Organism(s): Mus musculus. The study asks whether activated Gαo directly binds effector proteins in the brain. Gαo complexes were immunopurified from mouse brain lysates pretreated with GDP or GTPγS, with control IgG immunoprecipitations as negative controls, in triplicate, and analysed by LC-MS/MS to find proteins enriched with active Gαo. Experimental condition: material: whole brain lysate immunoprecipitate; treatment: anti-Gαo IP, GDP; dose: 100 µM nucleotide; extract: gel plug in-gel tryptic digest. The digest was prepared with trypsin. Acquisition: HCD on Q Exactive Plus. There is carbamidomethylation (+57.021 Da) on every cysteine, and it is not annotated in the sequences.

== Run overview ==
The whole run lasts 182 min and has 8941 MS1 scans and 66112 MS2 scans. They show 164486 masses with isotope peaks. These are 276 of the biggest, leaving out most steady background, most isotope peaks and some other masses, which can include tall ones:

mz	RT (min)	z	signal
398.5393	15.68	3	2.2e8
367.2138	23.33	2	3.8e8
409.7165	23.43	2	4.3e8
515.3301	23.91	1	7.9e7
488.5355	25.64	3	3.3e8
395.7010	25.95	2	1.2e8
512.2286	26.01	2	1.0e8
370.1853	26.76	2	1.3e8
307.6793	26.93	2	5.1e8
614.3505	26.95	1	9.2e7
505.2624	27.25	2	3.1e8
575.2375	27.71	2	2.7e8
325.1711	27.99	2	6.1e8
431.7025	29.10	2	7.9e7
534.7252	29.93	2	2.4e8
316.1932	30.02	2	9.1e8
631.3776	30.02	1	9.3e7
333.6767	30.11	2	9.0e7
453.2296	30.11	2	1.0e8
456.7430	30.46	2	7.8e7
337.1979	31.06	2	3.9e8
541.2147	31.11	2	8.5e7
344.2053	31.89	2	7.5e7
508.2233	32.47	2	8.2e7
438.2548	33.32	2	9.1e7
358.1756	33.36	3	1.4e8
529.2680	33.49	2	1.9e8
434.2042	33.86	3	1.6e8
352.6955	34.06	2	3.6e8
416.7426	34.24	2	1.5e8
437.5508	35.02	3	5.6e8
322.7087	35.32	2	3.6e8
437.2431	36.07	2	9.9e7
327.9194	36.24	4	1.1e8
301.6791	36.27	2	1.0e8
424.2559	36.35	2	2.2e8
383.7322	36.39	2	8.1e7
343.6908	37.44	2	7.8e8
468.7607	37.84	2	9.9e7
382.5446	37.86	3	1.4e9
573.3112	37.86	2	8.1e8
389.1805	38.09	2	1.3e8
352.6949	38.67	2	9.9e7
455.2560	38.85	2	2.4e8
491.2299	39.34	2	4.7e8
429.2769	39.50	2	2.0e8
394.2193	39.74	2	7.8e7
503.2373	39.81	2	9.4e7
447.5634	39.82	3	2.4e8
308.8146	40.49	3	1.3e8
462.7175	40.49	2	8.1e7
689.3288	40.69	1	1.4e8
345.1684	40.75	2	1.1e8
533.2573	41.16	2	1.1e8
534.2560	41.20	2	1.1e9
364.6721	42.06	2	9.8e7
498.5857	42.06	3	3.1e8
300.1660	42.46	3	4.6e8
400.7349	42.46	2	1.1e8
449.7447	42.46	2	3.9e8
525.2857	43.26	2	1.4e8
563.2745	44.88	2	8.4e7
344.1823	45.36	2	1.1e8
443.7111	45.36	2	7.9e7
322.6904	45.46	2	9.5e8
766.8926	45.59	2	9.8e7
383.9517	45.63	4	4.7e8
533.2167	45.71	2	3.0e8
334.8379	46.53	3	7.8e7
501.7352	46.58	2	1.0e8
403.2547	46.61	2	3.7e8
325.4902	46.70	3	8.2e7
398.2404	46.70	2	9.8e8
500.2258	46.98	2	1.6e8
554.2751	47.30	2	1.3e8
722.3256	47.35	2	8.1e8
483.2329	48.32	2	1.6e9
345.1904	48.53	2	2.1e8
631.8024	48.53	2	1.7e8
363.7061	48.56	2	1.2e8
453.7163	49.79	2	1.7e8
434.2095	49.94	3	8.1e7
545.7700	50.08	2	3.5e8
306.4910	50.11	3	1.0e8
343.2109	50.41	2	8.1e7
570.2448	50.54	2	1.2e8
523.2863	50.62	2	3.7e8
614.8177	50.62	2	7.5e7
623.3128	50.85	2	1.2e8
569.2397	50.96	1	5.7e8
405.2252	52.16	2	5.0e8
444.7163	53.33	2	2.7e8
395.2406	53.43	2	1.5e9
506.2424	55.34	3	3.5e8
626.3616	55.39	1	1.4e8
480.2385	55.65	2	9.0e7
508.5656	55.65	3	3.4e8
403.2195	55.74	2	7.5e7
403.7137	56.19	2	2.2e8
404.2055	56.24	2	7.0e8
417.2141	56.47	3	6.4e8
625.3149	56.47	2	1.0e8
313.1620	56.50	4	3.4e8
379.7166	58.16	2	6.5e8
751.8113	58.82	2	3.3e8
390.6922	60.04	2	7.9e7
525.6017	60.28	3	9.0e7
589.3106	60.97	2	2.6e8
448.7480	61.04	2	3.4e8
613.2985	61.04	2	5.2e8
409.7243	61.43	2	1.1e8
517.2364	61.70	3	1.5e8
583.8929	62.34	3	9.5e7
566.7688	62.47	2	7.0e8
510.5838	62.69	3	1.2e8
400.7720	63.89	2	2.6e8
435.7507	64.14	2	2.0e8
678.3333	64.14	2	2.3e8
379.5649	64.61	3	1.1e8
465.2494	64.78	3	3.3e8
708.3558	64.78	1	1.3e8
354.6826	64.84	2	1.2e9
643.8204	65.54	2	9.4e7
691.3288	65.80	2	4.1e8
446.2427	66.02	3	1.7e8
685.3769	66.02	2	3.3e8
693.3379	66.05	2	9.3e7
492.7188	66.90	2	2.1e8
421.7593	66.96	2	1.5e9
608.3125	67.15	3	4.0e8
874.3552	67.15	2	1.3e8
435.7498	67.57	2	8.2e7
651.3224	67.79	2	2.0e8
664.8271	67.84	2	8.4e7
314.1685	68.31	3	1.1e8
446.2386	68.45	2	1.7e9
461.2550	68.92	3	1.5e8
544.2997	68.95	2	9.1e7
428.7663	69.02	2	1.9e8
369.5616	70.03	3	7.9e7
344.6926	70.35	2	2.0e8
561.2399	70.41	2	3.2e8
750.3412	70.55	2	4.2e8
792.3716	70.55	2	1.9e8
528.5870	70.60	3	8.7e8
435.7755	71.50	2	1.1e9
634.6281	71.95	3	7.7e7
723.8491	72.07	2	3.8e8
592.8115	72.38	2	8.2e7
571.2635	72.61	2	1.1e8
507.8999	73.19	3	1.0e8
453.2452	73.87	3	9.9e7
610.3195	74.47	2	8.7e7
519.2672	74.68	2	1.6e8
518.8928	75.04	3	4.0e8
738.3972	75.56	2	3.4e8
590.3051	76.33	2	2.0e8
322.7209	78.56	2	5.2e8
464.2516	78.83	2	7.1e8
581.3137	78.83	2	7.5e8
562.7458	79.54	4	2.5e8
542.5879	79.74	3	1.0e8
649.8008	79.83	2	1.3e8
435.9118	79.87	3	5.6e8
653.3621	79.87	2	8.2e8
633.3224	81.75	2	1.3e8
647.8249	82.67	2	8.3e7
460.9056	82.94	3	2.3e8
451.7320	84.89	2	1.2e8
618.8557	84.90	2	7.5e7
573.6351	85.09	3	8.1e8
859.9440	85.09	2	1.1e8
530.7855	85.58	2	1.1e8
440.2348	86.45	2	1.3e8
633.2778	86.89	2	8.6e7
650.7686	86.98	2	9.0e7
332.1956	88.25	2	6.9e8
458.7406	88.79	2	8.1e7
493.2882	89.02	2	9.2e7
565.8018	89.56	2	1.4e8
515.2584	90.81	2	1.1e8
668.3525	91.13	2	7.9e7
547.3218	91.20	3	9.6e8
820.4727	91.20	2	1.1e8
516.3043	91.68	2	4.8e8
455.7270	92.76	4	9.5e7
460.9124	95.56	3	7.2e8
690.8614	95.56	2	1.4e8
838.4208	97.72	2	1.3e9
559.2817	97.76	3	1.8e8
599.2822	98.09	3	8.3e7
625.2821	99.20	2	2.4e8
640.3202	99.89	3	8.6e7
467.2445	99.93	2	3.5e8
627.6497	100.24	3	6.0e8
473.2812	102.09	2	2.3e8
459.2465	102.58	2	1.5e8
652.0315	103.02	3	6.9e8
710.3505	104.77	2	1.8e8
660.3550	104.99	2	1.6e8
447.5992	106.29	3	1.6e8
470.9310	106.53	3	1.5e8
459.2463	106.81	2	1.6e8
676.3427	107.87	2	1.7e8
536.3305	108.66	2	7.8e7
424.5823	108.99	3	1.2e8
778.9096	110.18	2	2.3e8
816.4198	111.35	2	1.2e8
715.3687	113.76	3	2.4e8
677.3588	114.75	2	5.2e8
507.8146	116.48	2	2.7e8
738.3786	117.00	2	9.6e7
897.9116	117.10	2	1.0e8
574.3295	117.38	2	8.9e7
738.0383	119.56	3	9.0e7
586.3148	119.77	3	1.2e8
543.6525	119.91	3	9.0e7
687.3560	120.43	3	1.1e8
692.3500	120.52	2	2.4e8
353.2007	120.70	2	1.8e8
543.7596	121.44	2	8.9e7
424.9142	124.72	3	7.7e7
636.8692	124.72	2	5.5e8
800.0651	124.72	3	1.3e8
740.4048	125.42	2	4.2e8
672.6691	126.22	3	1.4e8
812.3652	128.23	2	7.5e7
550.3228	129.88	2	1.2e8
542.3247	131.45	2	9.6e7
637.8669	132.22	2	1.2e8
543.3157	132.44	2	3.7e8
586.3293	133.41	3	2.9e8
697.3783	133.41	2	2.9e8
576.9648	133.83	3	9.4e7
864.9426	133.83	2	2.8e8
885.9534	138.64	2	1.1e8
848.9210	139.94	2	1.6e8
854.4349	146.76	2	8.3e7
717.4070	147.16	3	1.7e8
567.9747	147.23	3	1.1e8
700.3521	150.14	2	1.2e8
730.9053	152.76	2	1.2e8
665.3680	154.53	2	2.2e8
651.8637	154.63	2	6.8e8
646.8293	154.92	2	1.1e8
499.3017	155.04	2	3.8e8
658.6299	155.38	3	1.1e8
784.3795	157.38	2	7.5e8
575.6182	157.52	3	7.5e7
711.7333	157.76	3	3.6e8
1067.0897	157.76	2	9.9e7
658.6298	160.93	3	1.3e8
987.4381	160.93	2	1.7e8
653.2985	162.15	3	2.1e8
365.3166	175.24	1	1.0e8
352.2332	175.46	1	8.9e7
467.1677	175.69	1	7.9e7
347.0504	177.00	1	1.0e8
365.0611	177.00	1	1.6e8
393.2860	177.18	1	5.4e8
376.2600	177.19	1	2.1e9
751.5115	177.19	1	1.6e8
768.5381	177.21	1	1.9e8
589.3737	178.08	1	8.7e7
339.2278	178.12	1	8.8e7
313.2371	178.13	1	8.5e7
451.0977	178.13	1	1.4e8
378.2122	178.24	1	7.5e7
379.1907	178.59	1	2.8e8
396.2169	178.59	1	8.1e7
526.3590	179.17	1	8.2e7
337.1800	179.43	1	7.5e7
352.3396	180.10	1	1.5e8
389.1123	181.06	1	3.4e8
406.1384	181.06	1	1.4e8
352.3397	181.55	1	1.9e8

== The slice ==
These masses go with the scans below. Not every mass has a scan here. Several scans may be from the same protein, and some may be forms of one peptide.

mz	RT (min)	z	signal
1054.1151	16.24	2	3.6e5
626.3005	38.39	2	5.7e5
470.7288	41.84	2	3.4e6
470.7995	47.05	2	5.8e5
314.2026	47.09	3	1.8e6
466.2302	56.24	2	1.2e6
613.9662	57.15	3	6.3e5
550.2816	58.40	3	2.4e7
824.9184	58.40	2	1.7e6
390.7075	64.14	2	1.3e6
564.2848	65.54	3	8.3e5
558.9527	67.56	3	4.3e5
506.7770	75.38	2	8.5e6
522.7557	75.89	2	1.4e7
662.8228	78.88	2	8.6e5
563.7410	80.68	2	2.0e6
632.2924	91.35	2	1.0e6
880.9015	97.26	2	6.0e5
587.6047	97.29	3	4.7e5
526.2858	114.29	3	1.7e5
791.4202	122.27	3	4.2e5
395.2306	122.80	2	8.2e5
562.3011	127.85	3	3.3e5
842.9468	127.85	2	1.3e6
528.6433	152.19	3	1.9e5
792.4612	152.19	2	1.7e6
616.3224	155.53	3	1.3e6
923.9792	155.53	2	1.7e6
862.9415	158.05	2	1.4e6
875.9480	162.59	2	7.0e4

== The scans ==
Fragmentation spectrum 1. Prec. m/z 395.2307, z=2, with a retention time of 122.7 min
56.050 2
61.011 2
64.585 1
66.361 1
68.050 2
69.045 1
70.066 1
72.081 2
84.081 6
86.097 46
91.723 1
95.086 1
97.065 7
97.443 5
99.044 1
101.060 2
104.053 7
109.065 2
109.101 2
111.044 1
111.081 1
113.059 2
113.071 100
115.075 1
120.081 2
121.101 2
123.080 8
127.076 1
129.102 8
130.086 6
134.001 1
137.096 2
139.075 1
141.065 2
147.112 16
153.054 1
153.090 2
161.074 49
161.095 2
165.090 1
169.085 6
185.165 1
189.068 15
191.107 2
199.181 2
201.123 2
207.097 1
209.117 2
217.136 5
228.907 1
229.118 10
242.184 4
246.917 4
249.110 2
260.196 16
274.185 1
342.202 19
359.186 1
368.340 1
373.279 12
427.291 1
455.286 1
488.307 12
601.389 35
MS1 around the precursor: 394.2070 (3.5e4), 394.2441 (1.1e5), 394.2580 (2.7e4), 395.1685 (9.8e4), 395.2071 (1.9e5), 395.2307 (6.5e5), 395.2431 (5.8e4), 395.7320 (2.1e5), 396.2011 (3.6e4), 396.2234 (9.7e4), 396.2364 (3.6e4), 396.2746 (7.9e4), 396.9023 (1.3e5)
Fragment matches: y1 (147.112); y2 (260.196); y3 (373.279); y4 (488.307); y5 (601.389); b2 (189.068); y1-H2O (129.102); y1-NH3 (130.086); y2-H2O (242.184); a2 (161.074); internal LD-CO (201.123); internal LD (229.118); internal LDL (342.202); internal LDLL (455.286); imm. K-NH3 (84.081); imm. L/I (86.097); imm. M (104.053)
Candidates, best first: {"GMLDLLK": "fairly high, 95%"}

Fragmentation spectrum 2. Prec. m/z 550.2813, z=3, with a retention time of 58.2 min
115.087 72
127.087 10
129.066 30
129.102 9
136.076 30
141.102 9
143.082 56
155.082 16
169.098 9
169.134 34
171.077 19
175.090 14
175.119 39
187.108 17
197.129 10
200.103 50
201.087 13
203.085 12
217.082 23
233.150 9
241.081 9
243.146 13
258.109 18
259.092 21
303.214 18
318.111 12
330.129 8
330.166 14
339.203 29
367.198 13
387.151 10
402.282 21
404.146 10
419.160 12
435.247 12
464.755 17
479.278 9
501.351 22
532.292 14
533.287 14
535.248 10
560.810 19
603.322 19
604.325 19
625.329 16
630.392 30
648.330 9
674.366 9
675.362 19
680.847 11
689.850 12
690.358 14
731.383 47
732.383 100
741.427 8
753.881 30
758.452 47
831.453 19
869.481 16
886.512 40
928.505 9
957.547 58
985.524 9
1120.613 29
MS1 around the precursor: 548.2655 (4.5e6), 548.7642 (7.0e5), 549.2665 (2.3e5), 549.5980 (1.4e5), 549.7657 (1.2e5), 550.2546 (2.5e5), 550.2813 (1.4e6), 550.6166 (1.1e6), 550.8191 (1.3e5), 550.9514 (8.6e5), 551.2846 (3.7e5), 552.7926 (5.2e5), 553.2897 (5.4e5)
Fragment matches: y1 (175.119); y2 (303.214); y3 (402.282); y4 (501.351); y5 (630.392); y6 (758.452); y7 (886.512); y8 (957.547); y8^2 (479.278); y9 (1120.613); y9^2 (560.810); y10^2 (625.329); y11^2 (689.850); y13^2 (753.881); b2 (143.082); b3 (200.103); y6-NH3 (741.427); y7-NH3 (869.481); y7-NH3^2 (435.247); y11-H2O^2 (680.847); a2 (115.087); internal AG (129.066); internal AE (201.087); internal EE-H2O (241.081); internal QE (258.109); internal EE (259.092); internal AEE (330.129); internal GAEE (387.151); imm. Y (136.076)
Candidates, best first: {"AAGAEEYAQQEVVKR": "high, 99%"}

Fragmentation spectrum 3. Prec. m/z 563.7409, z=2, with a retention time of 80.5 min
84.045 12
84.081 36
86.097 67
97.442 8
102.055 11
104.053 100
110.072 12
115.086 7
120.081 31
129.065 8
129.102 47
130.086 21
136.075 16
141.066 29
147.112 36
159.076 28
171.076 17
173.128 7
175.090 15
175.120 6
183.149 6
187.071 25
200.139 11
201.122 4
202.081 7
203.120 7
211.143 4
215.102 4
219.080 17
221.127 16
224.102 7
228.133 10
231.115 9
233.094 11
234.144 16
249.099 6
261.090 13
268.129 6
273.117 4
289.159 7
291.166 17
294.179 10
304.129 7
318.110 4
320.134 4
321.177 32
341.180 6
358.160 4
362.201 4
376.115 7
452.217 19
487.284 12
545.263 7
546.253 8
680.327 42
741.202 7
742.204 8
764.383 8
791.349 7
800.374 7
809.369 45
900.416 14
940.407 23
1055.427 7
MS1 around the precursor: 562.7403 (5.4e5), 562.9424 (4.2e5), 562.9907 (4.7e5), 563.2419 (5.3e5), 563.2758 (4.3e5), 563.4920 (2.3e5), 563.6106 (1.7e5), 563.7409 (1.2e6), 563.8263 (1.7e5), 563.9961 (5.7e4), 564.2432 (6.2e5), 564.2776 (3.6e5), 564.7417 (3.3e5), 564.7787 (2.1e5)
Fragment matches: y1 (147.112); y2 (234.144); y3 (321.177); y4 (452.217); y6 (680.327); y7 (809.369); y8 (940.407); y9 (1055.427); b2 (187.071); b3 (318.110); y1-H2O (129.102); y1-NH3 (130.086); a2 (159.076); internal MS (219.080); internal ME-CO (233.094); internal ME (261.090); internal EDL (358.160); internal DME (376.115); imm. E-H2O (84.045); imm. K-NH3 (84.081); imm. L/I (86.097); imm. E (102.055); imm. M (104.053)
Candidates, best first: {"ADMEDLMSSK": "high, 99%"}

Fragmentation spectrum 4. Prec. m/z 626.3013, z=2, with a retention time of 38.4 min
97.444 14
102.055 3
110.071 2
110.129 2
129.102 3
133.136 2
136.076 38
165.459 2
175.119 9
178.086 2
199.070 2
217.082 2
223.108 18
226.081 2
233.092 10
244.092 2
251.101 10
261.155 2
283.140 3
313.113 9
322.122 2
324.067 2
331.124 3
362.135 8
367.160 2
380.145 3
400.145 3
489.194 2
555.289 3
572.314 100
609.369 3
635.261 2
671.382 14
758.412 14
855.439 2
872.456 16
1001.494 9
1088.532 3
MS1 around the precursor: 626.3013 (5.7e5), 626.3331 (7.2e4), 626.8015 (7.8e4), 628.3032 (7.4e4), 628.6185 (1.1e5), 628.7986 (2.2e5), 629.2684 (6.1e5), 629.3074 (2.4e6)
Fragment matches: y1 (175.119); y5 (572.314); y6 (671.382); y7 (758.412); y8 (872.456); y9 (1001.494); y10 (1088.532); b2 (251.101); b3 (380.145); y5-NH3 (555.289); y8-NH3 (855.439); b2-H2O (233.092); b3-H2O (362.135); a2 (223.108); internal SE-H2O (199.070); internal SE (217.082); internal EN-H2O (226.081); internal EN (244.092); internal SEN-H2O (313.113); internal SEN (331.124); imm. E (102.055); imm. Y (136.076)
Candidates, best first: {"YSENSVPATQR": "high, 99%"}

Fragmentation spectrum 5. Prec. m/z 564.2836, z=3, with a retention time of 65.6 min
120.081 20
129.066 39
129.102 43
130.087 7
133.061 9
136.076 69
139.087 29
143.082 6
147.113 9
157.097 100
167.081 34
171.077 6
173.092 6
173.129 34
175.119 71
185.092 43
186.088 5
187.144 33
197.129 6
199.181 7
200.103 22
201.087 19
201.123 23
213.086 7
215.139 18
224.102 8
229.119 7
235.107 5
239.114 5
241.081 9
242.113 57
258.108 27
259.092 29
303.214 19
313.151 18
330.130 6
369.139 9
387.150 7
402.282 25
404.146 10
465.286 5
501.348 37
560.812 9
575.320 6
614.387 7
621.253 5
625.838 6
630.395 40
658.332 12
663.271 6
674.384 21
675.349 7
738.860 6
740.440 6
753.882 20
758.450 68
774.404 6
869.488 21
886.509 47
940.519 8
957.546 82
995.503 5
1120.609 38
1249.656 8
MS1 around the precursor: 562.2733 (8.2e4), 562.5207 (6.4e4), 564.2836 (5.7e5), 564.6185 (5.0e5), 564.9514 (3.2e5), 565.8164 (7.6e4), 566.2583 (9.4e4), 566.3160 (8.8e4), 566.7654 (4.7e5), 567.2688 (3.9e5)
Against scan 2, this peptide measures about 42.01 Da heavier. Recurring here: scan 2's y4, y5, y6, y7, y8, y9, y9^2 and y13^2. Shifted by that mass: scan 2's b2 to 185.092, b3 to 242.113.
Fragment matches: y1 (175.119); y2 (303.214); y3 (402.282); y4 (501.348); y5 (630.395); y6 (758.450); y7 (886.509); y8 (957.546); y9 (1120.609); y9^2 (560.812); y10 (1249.656); y13^2 (753.882); b2 (185.092); b3 (242.113); b4 (313.151); y6-H2O (740.440); y7-NH3 (869.488); y8-NH3 (940.519); b2-H2O (167.081); b3-H2O (224.102); a2 (157.097); internal AG (129.066); internal AE-CO (173.092); internal AQ (200.103); internal AE (201.087); internal EV-CO (201.123); internal EV (229.119); internal YA (235.107); internal EE-H2O (241.081); internal QE (258.108); internal EE (259.092); internal AEE (330.130); internal GAEE (387.150); imm. Y (136.076)
Candidates, best first: {"[+42.0106]-AAGAEEYAQQEVVKR": "fairly high, 85%"}

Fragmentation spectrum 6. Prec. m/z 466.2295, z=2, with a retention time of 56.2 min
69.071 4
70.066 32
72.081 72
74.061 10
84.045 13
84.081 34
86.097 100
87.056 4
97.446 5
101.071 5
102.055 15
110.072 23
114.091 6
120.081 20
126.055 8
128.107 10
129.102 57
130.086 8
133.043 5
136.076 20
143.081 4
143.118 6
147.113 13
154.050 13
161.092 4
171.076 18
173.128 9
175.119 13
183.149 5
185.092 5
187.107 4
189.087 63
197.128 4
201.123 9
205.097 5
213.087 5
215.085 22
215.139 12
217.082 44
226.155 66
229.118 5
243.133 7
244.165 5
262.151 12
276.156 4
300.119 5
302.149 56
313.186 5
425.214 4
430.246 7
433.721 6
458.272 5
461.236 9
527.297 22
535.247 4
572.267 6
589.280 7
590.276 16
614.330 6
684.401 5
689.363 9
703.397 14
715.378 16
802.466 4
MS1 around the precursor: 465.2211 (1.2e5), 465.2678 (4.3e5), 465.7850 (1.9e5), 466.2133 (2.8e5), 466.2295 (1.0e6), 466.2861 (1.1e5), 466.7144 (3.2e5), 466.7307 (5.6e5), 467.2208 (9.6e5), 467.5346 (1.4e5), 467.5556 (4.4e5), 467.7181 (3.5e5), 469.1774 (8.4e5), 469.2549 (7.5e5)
Fragment matches: y1 (205.097); y2 (302.149); y3 (430.246); y4 (527.297); y5 (614.330); y6 (715.378); b2 (217.082); b3-H2O (300.119); a2 (189.087); internal SPK (313.186); imm. P (70.066); imm. T (74.061); imm. E-H2O (84.045); imm. K-NH3 (84.081); imm. E (102.055)
Candidates, best first: {"SETSPKPW": "high, 99%"}

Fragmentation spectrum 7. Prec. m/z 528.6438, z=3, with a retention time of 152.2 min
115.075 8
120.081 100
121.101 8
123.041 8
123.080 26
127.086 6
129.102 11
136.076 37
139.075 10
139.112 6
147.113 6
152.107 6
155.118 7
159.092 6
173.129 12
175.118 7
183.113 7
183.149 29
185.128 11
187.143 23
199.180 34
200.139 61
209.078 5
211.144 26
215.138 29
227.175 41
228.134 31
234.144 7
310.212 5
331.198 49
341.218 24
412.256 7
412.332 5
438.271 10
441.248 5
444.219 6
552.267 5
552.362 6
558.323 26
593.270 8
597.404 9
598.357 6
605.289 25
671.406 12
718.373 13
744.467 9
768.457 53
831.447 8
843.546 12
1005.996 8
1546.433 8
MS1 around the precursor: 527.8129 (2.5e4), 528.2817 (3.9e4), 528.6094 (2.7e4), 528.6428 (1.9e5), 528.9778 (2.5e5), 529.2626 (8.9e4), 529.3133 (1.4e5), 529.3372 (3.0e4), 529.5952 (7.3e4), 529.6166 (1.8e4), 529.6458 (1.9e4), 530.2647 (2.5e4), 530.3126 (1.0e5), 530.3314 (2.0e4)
Fragment matches: y1 (147.113); y2 (234.144); y3 (331.198); y5 (558.323); y6 (671.406); y7 (768.457); b2 (228.134); b3 (341.218); b4 (412.256); b6 (598.357); y1-H2O (129.102); y4-H2O (441.248); a2 (200.139); internal PL-CO (183.149); internal LA (185.128); internal IL-CO (199.180); internal PL (211.144); internal IL (227.175); internal PLV (310.212); internal PLVQ (438.271); imm. F (120.081)
Candidates, best first: {"NILAVSFAPLVQPSK": "high, 99%"}

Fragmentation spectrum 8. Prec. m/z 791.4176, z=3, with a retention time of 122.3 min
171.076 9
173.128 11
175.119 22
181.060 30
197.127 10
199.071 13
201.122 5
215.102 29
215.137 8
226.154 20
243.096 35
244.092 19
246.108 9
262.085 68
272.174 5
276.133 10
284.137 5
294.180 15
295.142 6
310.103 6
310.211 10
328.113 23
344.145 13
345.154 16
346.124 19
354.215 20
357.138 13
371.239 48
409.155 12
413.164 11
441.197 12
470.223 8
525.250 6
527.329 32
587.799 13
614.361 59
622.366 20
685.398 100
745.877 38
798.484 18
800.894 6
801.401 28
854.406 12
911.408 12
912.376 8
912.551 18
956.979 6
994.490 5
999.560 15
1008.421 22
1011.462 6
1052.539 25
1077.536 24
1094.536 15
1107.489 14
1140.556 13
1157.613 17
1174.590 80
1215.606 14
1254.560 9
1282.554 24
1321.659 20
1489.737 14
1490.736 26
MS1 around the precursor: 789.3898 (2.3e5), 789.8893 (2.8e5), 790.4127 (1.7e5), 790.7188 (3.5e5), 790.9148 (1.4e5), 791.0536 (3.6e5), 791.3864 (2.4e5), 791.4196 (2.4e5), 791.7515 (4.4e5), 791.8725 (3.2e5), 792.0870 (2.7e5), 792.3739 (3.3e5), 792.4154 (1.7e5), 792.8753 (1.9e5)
Fragment matches: y1 (175.119); y3 (371.239); y5 (527.329); y6 (614.361); y7 (685.398); y8 (798.484); y10 (999.560); b2 (243.096); b3 (344.145); b9 (1052.539); b10 (1215.606); y3-NH3 (354.215); b4-H2O (413.164); a2 (215.102); internal GTS (246.108); internal PKPWI (622.366)
Candidates, best first: {"[+26.0157]-SETSPKPWIYGTSNLASGVPVR": "medium, 80%"}

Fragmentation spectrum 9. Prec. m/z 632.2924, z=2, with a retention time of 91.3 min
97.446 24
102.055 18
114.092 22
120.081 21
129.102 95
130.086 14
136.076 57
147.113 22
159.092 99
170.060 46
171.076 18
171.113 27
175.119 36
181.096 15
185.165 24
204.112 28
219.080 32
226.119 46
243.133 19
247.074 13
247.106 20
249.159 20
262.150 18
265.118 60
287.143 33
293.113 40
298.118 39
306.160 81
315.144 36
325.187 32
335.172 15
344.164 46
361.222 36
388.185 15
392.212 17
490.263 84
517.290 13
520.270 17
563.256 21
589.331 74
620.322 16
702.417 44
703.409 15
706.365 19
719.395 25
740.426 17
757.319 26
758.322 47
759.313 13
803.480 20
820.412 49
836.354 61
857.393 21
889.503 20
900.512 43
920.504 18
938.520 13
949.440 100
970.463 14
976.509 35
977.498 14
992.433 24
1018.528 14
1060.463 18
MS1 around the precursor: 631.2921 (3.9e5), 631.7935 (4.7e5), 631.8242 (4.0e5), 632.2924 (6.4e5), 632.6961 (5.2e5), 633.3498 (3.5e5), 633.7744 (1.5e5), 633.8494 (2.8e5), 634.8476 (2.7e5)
Fragment matches: y1 (175.119); y2 (306.160); y5 (563.256); y8 (836.354); y9 (949.440); b2 (315.144); y10-NH3 (1060.463); b2-NH3 (298.118); imm. E (102.055); imm. W (159.092)
Candidates, best first: {"WQLGSEAADMR": "high, 99%"}

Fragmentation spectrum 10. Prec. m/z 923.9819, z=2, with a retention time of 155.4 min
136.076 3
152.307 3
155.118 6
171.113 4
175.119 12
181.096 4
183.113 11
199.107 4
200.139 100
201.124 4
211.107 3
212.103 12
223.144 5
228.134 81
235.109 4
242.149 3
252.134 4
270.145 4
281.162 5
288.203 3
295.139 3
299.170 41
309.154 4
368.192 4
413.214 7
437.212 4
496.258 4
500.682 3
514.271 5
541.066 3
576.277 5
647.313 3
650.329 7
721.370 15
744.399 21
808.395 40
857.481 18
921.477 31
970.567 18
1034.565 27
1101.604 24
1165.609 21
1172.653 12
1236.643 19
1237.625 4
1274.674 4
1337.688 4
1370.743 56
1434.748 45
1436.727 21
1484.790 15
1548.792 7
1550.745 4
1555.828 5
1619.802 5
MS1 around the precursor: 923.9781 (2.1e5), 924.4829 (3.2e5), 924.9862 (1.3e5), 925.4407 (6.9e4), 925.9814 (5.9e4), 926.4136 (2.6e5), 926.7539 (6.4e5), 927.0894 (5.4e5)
Fragment matches: y1 (175.119); y2 (288.203); y5 (650.329); y6 (721.370); y7 (808.395); y8 (921.477); y9 (1034.565); y10 (1165.609); y11 (1236.643); y12 (1337.688); y13 (1434.748); y14 (1548.792); b2 (228.134); b3 (299.170); b4 (413.214); y7-CH4SO (744.399); y8-CH4SO (857.481); y9-CH4SO (970.567); y10-CH4SO (1101.604); y13-CH4SO (1370.743); y14-CH4SO (1484.790); y15-CH4SO (1555.828); b2-NH3 (211.107); b3-H2O (281.162); a2 (200.139); internal PT-CO (171.113); internal PT-H2O (181.096); internal LS-H2O (183.113); internal PT (199.107); internal LS (201.124); internal NP (212.103); internal PTA-H2O (252.134); internal PTA (270.145); internal PTAML (514.271)
Candidates, best first: {"NIANPTAMLLSATNM[+15.9949]LR": "high, 99%"}

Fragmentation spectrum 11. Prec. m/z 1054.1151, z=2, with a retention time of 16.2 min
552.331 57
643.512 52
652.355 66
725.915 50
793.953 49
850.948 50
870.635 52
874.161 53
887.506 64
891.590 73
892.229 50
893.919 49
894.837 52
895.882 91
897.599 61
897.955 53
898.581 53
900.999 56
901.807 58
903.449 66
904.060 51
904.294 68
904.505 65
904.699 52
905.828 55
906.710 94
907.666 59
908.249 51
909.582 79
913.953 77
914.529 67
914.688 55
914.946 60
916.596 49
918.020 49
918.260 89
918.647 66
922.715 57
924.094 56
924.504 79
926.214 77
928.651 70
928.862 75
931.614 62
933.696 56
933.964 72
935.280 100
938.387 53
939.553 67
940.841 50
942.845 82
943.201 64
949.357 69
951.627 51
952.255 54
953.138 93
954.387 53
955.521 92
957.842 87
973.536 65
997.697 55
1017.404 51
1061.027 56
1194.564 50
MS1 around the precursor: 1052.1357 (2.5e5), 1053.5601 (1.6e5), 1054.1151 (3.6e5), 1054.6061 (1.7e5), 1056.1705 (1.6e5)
Fragment matches: no assignments
Candidates, best first: not identified

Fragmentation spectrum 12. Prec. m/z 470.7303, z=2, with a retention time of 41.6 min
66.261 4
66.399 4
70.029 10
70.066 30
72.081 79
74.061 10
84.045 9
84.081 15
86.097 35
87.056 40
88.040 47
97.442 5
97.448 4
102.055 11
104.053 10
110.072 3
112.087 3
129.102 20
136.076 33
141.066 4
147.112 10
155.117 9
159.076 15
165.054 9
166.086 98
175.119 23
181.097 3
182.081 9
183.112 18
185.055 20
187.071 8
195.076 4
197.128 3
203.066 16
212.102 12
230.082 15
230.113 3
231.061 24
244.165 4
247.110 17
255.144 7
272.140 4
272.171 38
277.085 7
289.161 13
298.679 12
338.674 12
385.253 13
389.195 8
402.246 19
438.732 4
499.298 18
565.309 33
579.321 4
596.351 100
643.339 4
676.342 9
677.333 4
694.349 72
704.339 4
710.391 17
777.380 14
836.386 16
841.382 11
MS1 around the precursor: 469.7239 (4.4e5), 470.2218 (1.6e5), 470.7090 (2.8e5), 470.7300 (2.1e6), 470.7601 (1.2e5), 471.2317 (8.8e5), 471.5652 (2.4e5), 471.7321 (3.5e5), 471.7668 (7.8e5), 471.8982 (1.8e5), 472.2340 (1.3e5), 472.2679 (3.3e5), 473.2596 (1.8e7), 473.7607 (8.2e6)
Fragment matches: no assignments
Candidates, best first: none found

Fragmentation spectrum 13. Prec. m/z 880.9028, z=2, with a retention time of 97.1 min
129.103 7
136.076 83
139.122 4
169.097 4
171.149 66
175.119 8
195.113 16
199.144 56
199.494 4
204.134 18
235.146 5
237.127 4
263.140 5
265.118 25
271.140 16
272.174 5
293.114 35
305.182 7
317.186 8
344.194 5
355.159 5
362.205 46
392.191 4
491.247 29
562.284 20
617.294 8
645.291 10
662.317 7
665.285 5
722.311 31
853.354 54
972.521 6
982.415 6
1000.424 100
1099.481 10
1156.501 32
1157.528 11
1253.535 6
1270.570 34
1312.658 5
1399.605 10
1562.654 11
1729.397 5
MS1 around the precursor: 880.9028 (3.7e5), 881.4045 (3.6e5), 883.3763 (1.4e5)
Fragment matches: y2 (204.134); y3 (305.182); y6 (562.284); y7 (722.311); y8 (853.354); y9 (1000.424); y10 (1099.481); y11 (1156.501); y14 (1562.654); b2 (199.144); b3 (362.205); b4 (491.247); b6 (662.317); b11 (1270.570); b12 (1399.605); y1-H2O (129.103); y9-H2O (982.415); b3-H2O (344.194); b6-NH3 (645.291); b11-NH3 (1253.535); a2 (171.149); internal VY-CO (235.146); internal VY (263.140); internal YE-CO (265.118); internal NGV (271.140); internal YE (293.114); imm. Y (136.076)
Candidates, best first: {"VVYENGVFMCAEGTGK": "high, 99%"}

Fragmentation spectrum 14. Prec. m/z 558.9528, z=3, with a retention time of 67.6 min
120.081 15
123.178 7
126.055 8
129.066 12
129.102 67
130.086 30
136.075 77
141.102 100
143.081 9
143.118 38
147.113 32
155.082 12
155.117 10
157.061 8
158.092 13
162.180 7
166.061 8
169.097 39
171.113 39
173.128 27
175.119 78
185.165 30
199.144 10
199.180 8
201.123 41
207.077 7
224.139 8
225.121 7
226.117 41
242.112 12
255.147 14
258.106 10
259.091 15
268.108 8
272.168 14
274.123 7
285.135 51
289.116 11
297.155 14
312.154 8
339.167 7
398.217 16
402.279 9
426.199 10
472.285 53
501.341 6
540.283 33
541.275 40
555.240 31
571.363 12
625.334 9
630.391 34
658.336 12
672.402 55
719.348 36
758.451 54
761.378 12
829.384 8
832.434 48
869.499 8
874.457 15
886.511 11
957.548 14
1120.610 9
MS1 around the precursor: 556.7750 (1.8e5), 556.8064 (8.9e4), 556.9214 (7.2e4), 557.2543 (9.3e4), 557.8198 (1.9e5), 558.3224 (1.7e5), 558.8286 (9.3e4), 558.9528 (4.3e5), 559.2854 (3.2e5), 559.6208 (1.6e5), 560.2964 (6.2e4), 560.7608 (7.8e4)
Relative to scan 2, the neutral mass is about 26.01 Da heavier. Shared peaks include that scan's y1, y3, y5, y6, y7, y8, y9 and y10^2. Shifted by that mass: scan 2's b2 to 169.097, b3 to 226.117.
Fragment matches: y1 (175.119); y3 (402.279); y5 (630.391); y6 (758.451); y7 (886.511); y8 (957.548); y9 (1120.610); y10^2 (625.334); b2 (169.097); b3 (226.117); b4 (297.155); b5 (426.199); b6 (555.240); y1-NH3 (158.092); a2 (141.102); internal GAE (258.106); imm. Y (136.075)
Candidates, best first: {"[+26.0157]-AAGAEEYAQQEVVKR": "fairly high, 90%"}

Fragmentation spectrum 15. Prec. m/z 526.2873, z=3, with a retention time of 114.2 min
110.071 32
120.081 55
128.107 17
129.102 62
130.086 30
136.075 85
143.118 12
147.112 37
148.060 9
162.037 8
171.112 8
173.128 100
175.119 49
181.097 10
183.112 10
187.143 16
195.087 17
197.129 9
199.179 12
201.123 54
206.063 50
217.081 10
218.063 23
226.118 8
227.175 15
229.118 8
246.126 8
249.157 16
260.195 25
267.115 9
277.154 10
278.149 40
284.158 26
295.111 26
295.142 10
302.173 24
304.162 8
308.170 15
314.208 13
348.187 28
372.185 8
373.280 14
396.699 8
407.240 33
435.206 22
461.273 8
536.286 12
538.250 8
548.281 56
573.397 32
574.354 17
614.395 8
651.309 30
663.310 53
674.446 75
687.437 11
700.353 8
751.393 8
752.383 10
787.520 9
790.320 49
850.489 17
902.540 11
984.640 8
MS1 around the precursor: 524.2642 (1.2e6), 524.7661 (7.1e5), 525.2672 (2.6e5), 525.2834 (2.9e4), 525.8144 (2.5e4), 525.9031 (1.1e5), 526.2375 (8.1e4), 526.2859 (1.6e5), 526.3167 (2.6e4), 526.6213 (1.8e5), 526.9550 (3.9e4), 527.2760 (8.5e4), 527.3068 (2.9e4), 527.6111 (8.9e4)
Fragment matches: y1 (147.112); y2 (260.195); y3 (373.280); y3^2 (187.143); y5 (573.397); y6 (674.446); y7 (787.520); y8 (902.540); b3 (372.185); b7 (790.320); y1-H2O (129.102); y1-NH3 (130.086); b2-NH3 (226.118); internal SIL (314.208)
Candidates, best first: {"NKEDSTDITSILLK": "high, 99%"}

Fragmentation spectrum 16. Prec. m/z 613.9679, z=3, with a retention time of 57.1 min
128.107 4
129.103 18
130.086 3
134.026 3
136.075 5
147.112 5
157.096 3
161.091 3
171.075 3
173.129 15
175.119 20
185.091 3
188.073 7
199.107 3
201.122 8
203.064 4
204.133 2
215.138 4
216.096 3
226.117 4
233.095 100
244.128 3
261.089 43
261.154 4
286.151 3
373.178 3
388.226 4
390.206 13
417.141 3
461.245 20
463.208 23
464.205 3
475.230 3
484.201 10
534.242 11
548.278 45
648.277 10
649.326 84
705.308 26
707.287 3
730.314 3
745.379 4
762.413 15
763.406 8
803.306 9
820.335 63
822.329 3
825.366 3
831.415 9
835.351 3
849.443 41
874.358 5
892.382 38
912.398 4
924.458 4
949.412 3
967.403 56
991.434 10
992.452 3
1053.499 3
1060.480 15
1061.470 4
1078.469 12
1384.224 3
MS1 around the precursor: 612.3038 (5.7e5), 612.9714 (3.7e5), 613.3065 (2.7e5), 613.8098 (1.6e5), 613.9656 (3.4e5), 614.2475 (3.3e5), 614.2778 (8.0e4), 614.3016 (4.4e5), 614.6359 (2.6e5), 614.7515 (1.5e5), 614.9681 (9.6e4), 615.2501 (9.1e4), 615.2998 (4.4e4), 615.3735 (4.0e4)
Fragment matches: y1 (175.119); y3 (390.206); y4 (461.245); y5 (548.278); y6 (649.326); y7 (762.413); y8 (849.443); b4 (475.230); b8 (835.351); b9 (892.382); b10 (991.434); b11 (1078.469); y2-NH3 (286.151); y3-NH3 (373.178); y7-NH3 (745.379); b2-NH3 (199.107); b7-H2O (730.314); b9-H2O (874.358); b11-H2O (1060.480); b11-NH3 (1061.470); internal GV-CO (129.103); internal GV (157.096); internal SL-CO (173.129); internal SL (201.122); internal DS (203.064); internal LT (215.138); internal SQ (216.096); internal SGV-H2O (226.117); internal SGV (244.128)
Candidates, best first: {"KSQMSADSGVSLTSASQR": "high, 99%"}

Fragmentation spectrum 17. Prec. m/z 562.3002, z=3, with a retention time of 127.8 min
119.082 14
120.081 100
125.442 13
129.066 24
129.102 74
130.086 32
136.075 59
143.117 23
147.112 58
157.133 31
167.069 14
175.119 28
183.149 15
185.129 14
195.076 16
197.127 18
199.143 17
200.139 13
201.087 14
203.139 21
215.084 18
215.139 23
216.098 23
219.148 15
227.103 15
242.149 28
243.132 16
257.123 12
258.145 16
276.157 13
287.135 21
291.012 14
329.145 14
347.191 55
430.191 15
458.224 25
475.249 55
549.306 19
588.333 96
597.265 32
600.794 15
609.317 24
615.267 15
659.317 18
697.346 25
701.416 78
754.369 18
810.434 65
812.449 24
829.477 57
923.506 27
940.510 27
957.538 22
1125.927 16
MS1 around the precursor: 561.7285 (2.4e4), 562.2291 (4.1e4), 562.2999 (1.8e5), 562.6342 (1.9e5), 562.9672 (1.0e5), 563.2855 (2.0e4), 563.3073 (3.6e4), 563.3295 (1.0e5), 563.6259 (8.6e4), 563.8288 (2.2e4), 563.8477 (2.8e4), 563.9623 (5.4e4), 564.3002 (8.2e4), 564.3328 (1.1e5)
Fragment matches: y1 (147.112); y2 (276.157); y3 (347.191); y4 (475.249); y5 (588.333); y6 (701.416); y7 (829.477); y8 (957.538); b2 (201.087); b3 (329.145); b4 (430.191); b6 (615.267); y1-H2O (129.102); y1-NH3 (130.086); y2-H2O (258.145); y4-NH3 (458.224); y7-NH3 (812.449); y8-NH3 (940.510); b6-H2O (597.265); internal SQ (216.098); internal IQ (242.149); internal QQ (257.123); internal TQG (287.135)
Candidates, best first: {"[+42.0106]-ASQTQGIQQLLQAEK": "high, 99%"}

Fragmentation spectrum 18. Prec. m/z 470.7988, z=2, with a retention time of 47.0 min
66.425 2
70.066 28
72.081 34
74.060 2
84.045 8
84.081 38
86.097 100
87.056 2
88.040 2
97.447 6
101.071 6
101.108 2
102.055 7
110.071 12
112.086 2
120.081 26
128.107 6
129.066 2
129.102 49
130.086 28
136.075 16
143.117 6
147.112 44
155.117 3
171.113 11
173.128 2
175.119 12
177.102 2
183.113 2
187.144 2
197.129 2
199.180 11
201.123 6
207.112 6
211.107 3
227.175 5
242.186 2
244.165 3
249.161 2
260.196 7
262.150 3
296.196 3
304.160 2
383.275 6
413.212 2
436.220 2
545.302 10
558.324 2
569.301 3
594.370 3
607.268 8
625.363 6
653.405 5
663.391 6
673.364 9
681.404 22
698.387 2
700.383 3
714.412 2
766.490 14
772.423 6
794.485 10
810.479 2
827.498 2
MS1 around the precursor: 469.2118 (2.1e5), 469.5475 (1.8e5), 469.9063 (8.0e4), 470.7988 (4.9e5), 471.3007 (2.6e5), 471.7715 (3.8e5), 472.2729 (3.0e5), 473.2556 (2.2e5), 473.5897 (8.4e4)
Fragment matches: y1 (147.112); y2 (260.196); y5 (558.324); y7 (827.498); b2 (227.175); b3 (383.275); b5 (594.370); b6 (681.404); b7 (794.485); y1-H2O (129.102); y1-NH3 (130.086); y2-H2O (242.186); y7-NH3 (810.479); b6-H2O (663.391); a2 (199.180); a6 (653.405); a7 (766.490); internal SL-CO (173.128); internal SL-H2O (183.113); internal SL (201.123); imm. P (70.066); imm. K-NH3 (84.081); imm. L/I (86.097); imm. N (87.056); imm. K (101.108); imm. R-NH3 (112.086)
Candidates, best first: {"LLRPNSLK": "high, 99%"}

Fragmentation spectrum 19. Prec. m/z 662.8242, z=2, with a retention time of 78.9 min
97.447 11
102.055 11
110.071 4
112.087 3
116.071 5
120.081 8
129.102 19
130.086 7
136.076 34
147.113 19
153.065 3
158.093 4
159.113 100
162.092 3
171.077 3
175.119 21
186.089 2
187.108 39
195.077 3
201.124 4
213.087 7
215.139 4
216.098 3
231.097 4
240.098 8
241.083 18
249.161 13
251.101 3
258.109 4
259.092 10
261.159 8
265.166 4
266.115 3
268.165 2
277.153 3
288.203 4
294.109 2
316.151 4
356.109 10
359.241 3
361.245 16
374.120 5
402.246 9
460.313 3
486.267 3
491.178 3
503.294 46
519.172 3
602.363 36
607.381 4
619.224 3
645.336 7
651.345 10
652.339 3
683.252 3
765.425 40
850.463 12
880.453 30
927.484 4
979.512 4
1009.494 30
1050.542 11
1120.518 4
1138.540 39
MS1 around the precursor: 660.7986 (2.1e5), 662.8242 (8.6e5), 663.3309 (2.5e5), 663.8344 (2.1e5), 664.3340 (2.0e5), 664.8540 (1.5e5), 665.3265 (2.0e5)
Fragment matches: y1 (175.119); y2 (288.203); y3 (402.246); y4 (503.294); y5 (602.363); y6 (765.425); y7 (880.453); y8 (1009.494); y9 (1138.540); b2 (187.108); b3 (316.151); y1-NH3 (158.093); y4-NH3 (486.267); a2 (159.113); internal VT (201.124); internal TN (216.098); internal EE-CO (231.097); internal EE-H2O (241.083); internal EE (259.092); internal EED-H2O (356.109); internal EED (374.120); imm. E (102.055); imm. R-NH3 (112.087); imm. Y (136.076)
Candidates, best first: {"SVEEDYVTNIR": "high, 99%"}

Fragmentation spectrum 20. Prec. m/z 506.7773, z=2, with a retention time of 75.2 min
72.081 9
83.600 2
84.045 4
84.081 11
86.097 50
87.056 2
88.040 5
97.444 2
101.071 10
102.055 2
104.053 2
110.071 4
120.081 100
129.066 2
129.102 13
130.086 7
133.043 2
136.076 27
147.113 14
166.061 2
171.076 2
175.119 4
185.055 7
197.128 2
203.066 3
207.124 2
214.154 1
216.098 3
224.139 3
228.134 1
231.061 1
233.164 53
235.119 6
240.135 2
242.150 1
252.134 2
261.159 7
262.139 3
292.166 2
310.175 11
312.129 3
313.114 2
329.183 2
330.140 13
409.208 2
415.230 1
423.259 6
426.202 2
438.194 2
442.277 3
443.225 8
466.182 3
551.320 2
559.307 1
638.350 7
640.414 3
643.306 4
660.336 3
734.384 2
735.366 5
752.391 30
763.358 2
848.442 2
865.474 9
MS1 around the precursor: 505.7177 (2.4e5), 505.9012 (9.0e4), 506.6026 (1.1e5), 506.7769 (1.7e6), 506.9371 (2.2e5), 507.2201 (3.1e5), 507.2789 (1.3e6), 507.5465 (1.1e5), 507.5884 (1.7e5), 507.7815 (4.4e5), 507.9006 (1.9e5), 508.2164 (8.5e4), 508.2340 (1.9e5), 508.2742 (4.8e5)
Fragment matches: y1 (147.113); y2 (310.175); y3 (423.259); y4 (551.320); y5 (638.350); y6 (752.391); y7 (865.474); b2 (261.159); y1-H2O (129.102); y1-NH3 (130.086); y2-H2O (292.166); y6-H2O (734.384); y6-NH3 (735.366); a2 (233.164); internal QI-CO (214.154); internal SQ (216.098); internal LN (228.134); internal QI (242.150); internal NSQ-H2O (312.129); internal SQI (329.183); internal NSQ (330.140); internal LNSQ (443.225); imm. Q-NH3 (84.045); imm. K-NH3 (84.081); imm. L/I (86.097); imm. N (87.056); imm. Q (101.071); imm. F (120.081); imm. Y (136.076)
Candidates, best first: {"FLNSQIYK": "high, 99%"}

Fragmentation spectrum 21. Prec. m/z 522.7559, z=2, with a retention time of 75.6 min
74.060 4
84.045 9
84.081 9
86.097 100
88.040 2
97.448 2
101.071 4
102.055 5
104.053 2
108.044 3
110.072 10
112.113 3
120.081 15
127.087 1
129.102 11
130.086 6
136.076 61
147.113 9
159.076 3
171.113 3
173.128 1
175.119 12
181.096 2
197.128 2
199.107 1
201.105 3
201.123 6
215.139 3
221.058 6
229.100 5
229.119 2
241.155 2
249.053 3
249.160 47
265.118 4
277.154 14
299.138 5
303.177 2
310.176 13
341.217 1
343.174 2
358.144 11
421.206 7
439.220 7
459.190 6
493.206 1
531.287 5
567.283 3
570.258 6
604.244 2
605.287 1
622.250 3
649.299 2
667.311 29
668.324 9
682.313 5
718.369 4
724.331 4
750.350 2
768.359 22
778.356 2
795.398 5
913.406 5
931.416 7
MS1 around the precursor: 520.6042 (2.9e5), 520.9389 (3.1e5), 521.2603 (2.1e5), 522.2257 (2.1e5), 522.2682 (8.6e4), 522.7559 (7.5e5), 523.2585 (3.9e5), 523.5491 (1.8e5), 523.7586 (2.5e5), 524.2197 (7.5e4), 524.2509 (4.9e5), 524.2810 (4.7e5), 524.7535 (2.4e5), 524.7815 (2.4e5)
Fragment matches: y1 (147.113); y2 (310.176); y3 (439.220); y4 (570.258); y5 (667.311); y6 (768.359); y7 (931.416); b2 (277.154); y1-H2O (129.102); y1-NH3 (130.086); y3-H2O (421.206); y5-H2O (649.299); y6-H2O (750.350); y7-H2O (913.406); a2 (249.160); internal TP-CO (171.113); internal TP-H2O (181.096); internal TP (199.107); internal PM-CO (201.105); internal PM (229.100); internal YT (265.118); internal PME (358.144); internal TPME (459.190); imm. T (74.060); imm. E-H2O (84.045); imm. K-NH3 (84.081); imm. L/I (86.097); imm. E (102.055); imm. M (104.053); imm. Y (136.076)
Candidates, best first: {"IYTPMEYK": "high, 99%"}

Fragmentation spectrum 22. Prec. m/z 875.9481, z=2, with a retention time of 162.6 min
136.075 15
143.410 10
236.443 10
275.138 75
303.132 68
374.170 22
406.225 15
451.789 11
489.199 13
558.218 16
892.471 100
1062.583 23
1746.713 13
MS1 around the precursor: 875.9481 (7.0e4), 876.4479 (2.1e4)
Fragment matches: y4 (406.225); y8 (892.471); y10 (1062.583); b2 (303.132); b3 (374.170); b4 (489.199); b5-H2O (558.218); a2 (275.138)
Candidates, best first: {"[+26.0157]-EFADSLGIPFLETSAK": "low, 40%"}

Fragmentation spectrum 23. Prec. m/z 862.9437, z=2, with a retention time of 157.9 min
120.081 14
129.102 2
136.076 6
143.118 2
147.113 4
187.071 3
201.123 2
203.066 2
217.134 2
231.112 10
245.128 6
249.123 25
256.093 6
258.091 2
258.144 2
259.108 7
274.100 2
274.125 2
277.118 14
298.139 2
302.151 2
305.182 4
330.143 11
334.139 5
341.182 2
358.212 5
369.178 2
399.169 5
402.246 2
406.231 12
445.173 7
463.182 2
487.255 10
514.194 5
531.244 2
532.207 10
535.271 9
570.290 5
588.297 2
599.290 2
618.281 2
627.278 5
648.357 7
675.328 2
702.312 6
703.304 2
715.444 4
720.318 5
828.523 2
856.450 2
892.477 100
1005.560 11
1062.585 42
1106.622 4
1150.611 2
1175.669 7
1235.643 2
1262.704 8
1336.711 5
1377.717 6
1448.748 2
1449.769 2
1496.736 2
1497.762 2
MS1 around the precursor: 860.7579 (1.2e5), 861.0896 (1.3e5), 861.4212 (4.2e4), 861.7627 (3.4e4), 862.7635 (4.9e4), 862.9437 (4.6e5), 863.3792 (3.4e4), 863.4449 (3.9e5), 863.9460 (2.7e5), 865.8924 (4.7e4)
Fragment matches: y1 (147.113); y3 (305.182); y4 (406.231); y5 (535.271); y6 (648.357); y8 (892.477); y9 (1005.560); y10 (1062.585); y11 (1175.669); y12 (1262.704); y13 (1377.717); y14 (1448.748); b2 (277.118); b4 (463.182); b7 (720.318); y1-H2O (129.102); y2-NH3 (201.123); b2-H2O (259.108); b3-H2O (330.143); b4-H2O (445.173); b5-H2O (532.207); b7-H2O (702.312); a2 (249.123); internal AD (187.071); internal DS (203.066); internal PF-CO (217.134); internal PF (245.128); internal SLG (258.144); internal FAD (334.139); internal IPF (358.212); internal PFLE (487.255); imm. F (120.081)
Candidates, best first: {"EFADSLGIPFLETSAK": "high, 99%"}

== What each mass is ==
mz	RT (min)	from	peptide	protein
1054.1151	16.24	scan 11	unlabelled	-
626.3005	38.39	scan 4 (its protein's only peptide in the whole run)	YSENSVPATQR	Smim26 (rests on one peptide)
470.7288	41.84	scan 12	unlabelled	-
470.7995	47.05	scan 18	LLRPNSLK	Madd
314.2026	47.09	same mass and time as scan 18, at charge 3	LLRPNSLK	Madd
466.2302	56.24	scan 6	SETSPKPW	Igkv4-53
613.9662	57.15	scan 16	KSQMSADSGVSLTSASQR	Madd
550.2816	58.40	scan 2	AAGAEEYAQQEVVKR	Cnp
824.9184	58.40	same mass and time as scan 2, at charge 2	AAGAEEYAQQEVVKR	Cnp
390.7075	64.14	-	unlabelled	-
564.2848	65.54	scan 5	[+42.0106]-AAGAEEYAQQEVVKR	Cnp
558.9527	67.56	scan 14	[+26.0157]-AAGAEEYAQQEVVKR	Cnp
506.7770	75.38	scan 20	FLNSQIYK	Rgs17
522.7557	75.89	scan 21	IYTPMEYK	Idh3b
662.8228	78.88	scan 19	SVEEDYVTNIR	Dnajb14
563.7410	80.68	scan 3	ADMEDLMSSK	Myh10
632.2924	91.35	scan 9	WQLGSEAADMR	Rgs17
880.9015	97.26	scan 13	VVYENGVFMCAEGTGK	Dpysl5
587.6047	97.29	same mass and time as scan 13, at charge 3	VVYENGVFMCAEGTGK	Dpysl5
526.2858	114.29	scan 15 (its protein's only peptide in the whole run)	NKEDSTDITSILLK	Hace1 (rests on one peptide)
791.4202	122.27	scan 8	[+26.0157]-SETSPKPWIYGTSNLASGVPVR (uncertain)	Igkv4-53, if the peptide is right
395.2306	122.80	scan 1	GMLDLLK	Madd
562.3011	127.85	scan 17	[+42.0106]-ASQTQGIQQLLQAEK	Atp6v1g2
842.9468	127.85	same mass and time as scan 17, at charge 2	[+42.0106]-ASQTQGIQQLLQAEK	Atp6v1g2
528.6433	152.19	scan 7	NILAVSFAPLVQPSK	Pcmtd1
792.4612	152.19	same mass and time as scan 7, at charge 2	NILAVSFAPLVQPSK	Pcmtd1
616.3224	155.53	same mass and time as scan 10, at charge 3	NIANPTAMLLSATNM[+15.9949]LR	Idh3b
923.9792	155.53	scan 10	NIANPTAMLLSATNM[+15.9949]LR	Idh3b
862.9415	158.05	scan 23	EFADSLGIPFLETSAK	Rab1a
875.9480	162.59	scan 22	[+26.0157]-EFADSLGIPFLETSAK (only a guess)	Rab1a, if the peptide is right

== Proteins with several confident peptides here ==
- Scans 1, 16 and 18: 3 peptides of MAP kinase-activating death domain protein (Madd, Q80U28). These scans cover residues 807-814, 1009-1015 and 1155-1172 of its 1577 residues.
- Scans 9 and 20: 2 peptides of Regulator of G-protein signaling 17 (Rgs17, G5E8E0). These scans cover residues 12-22 and 210-217 of its 230 residues.
- Scans 10 and 21: 2 peptides of Isocitrate dehydrogenase [NAD] subunit, mitochondrial (Idh3b, Q91VA7). These scans cover residues 114-121 and 317-333 of its 384 residues.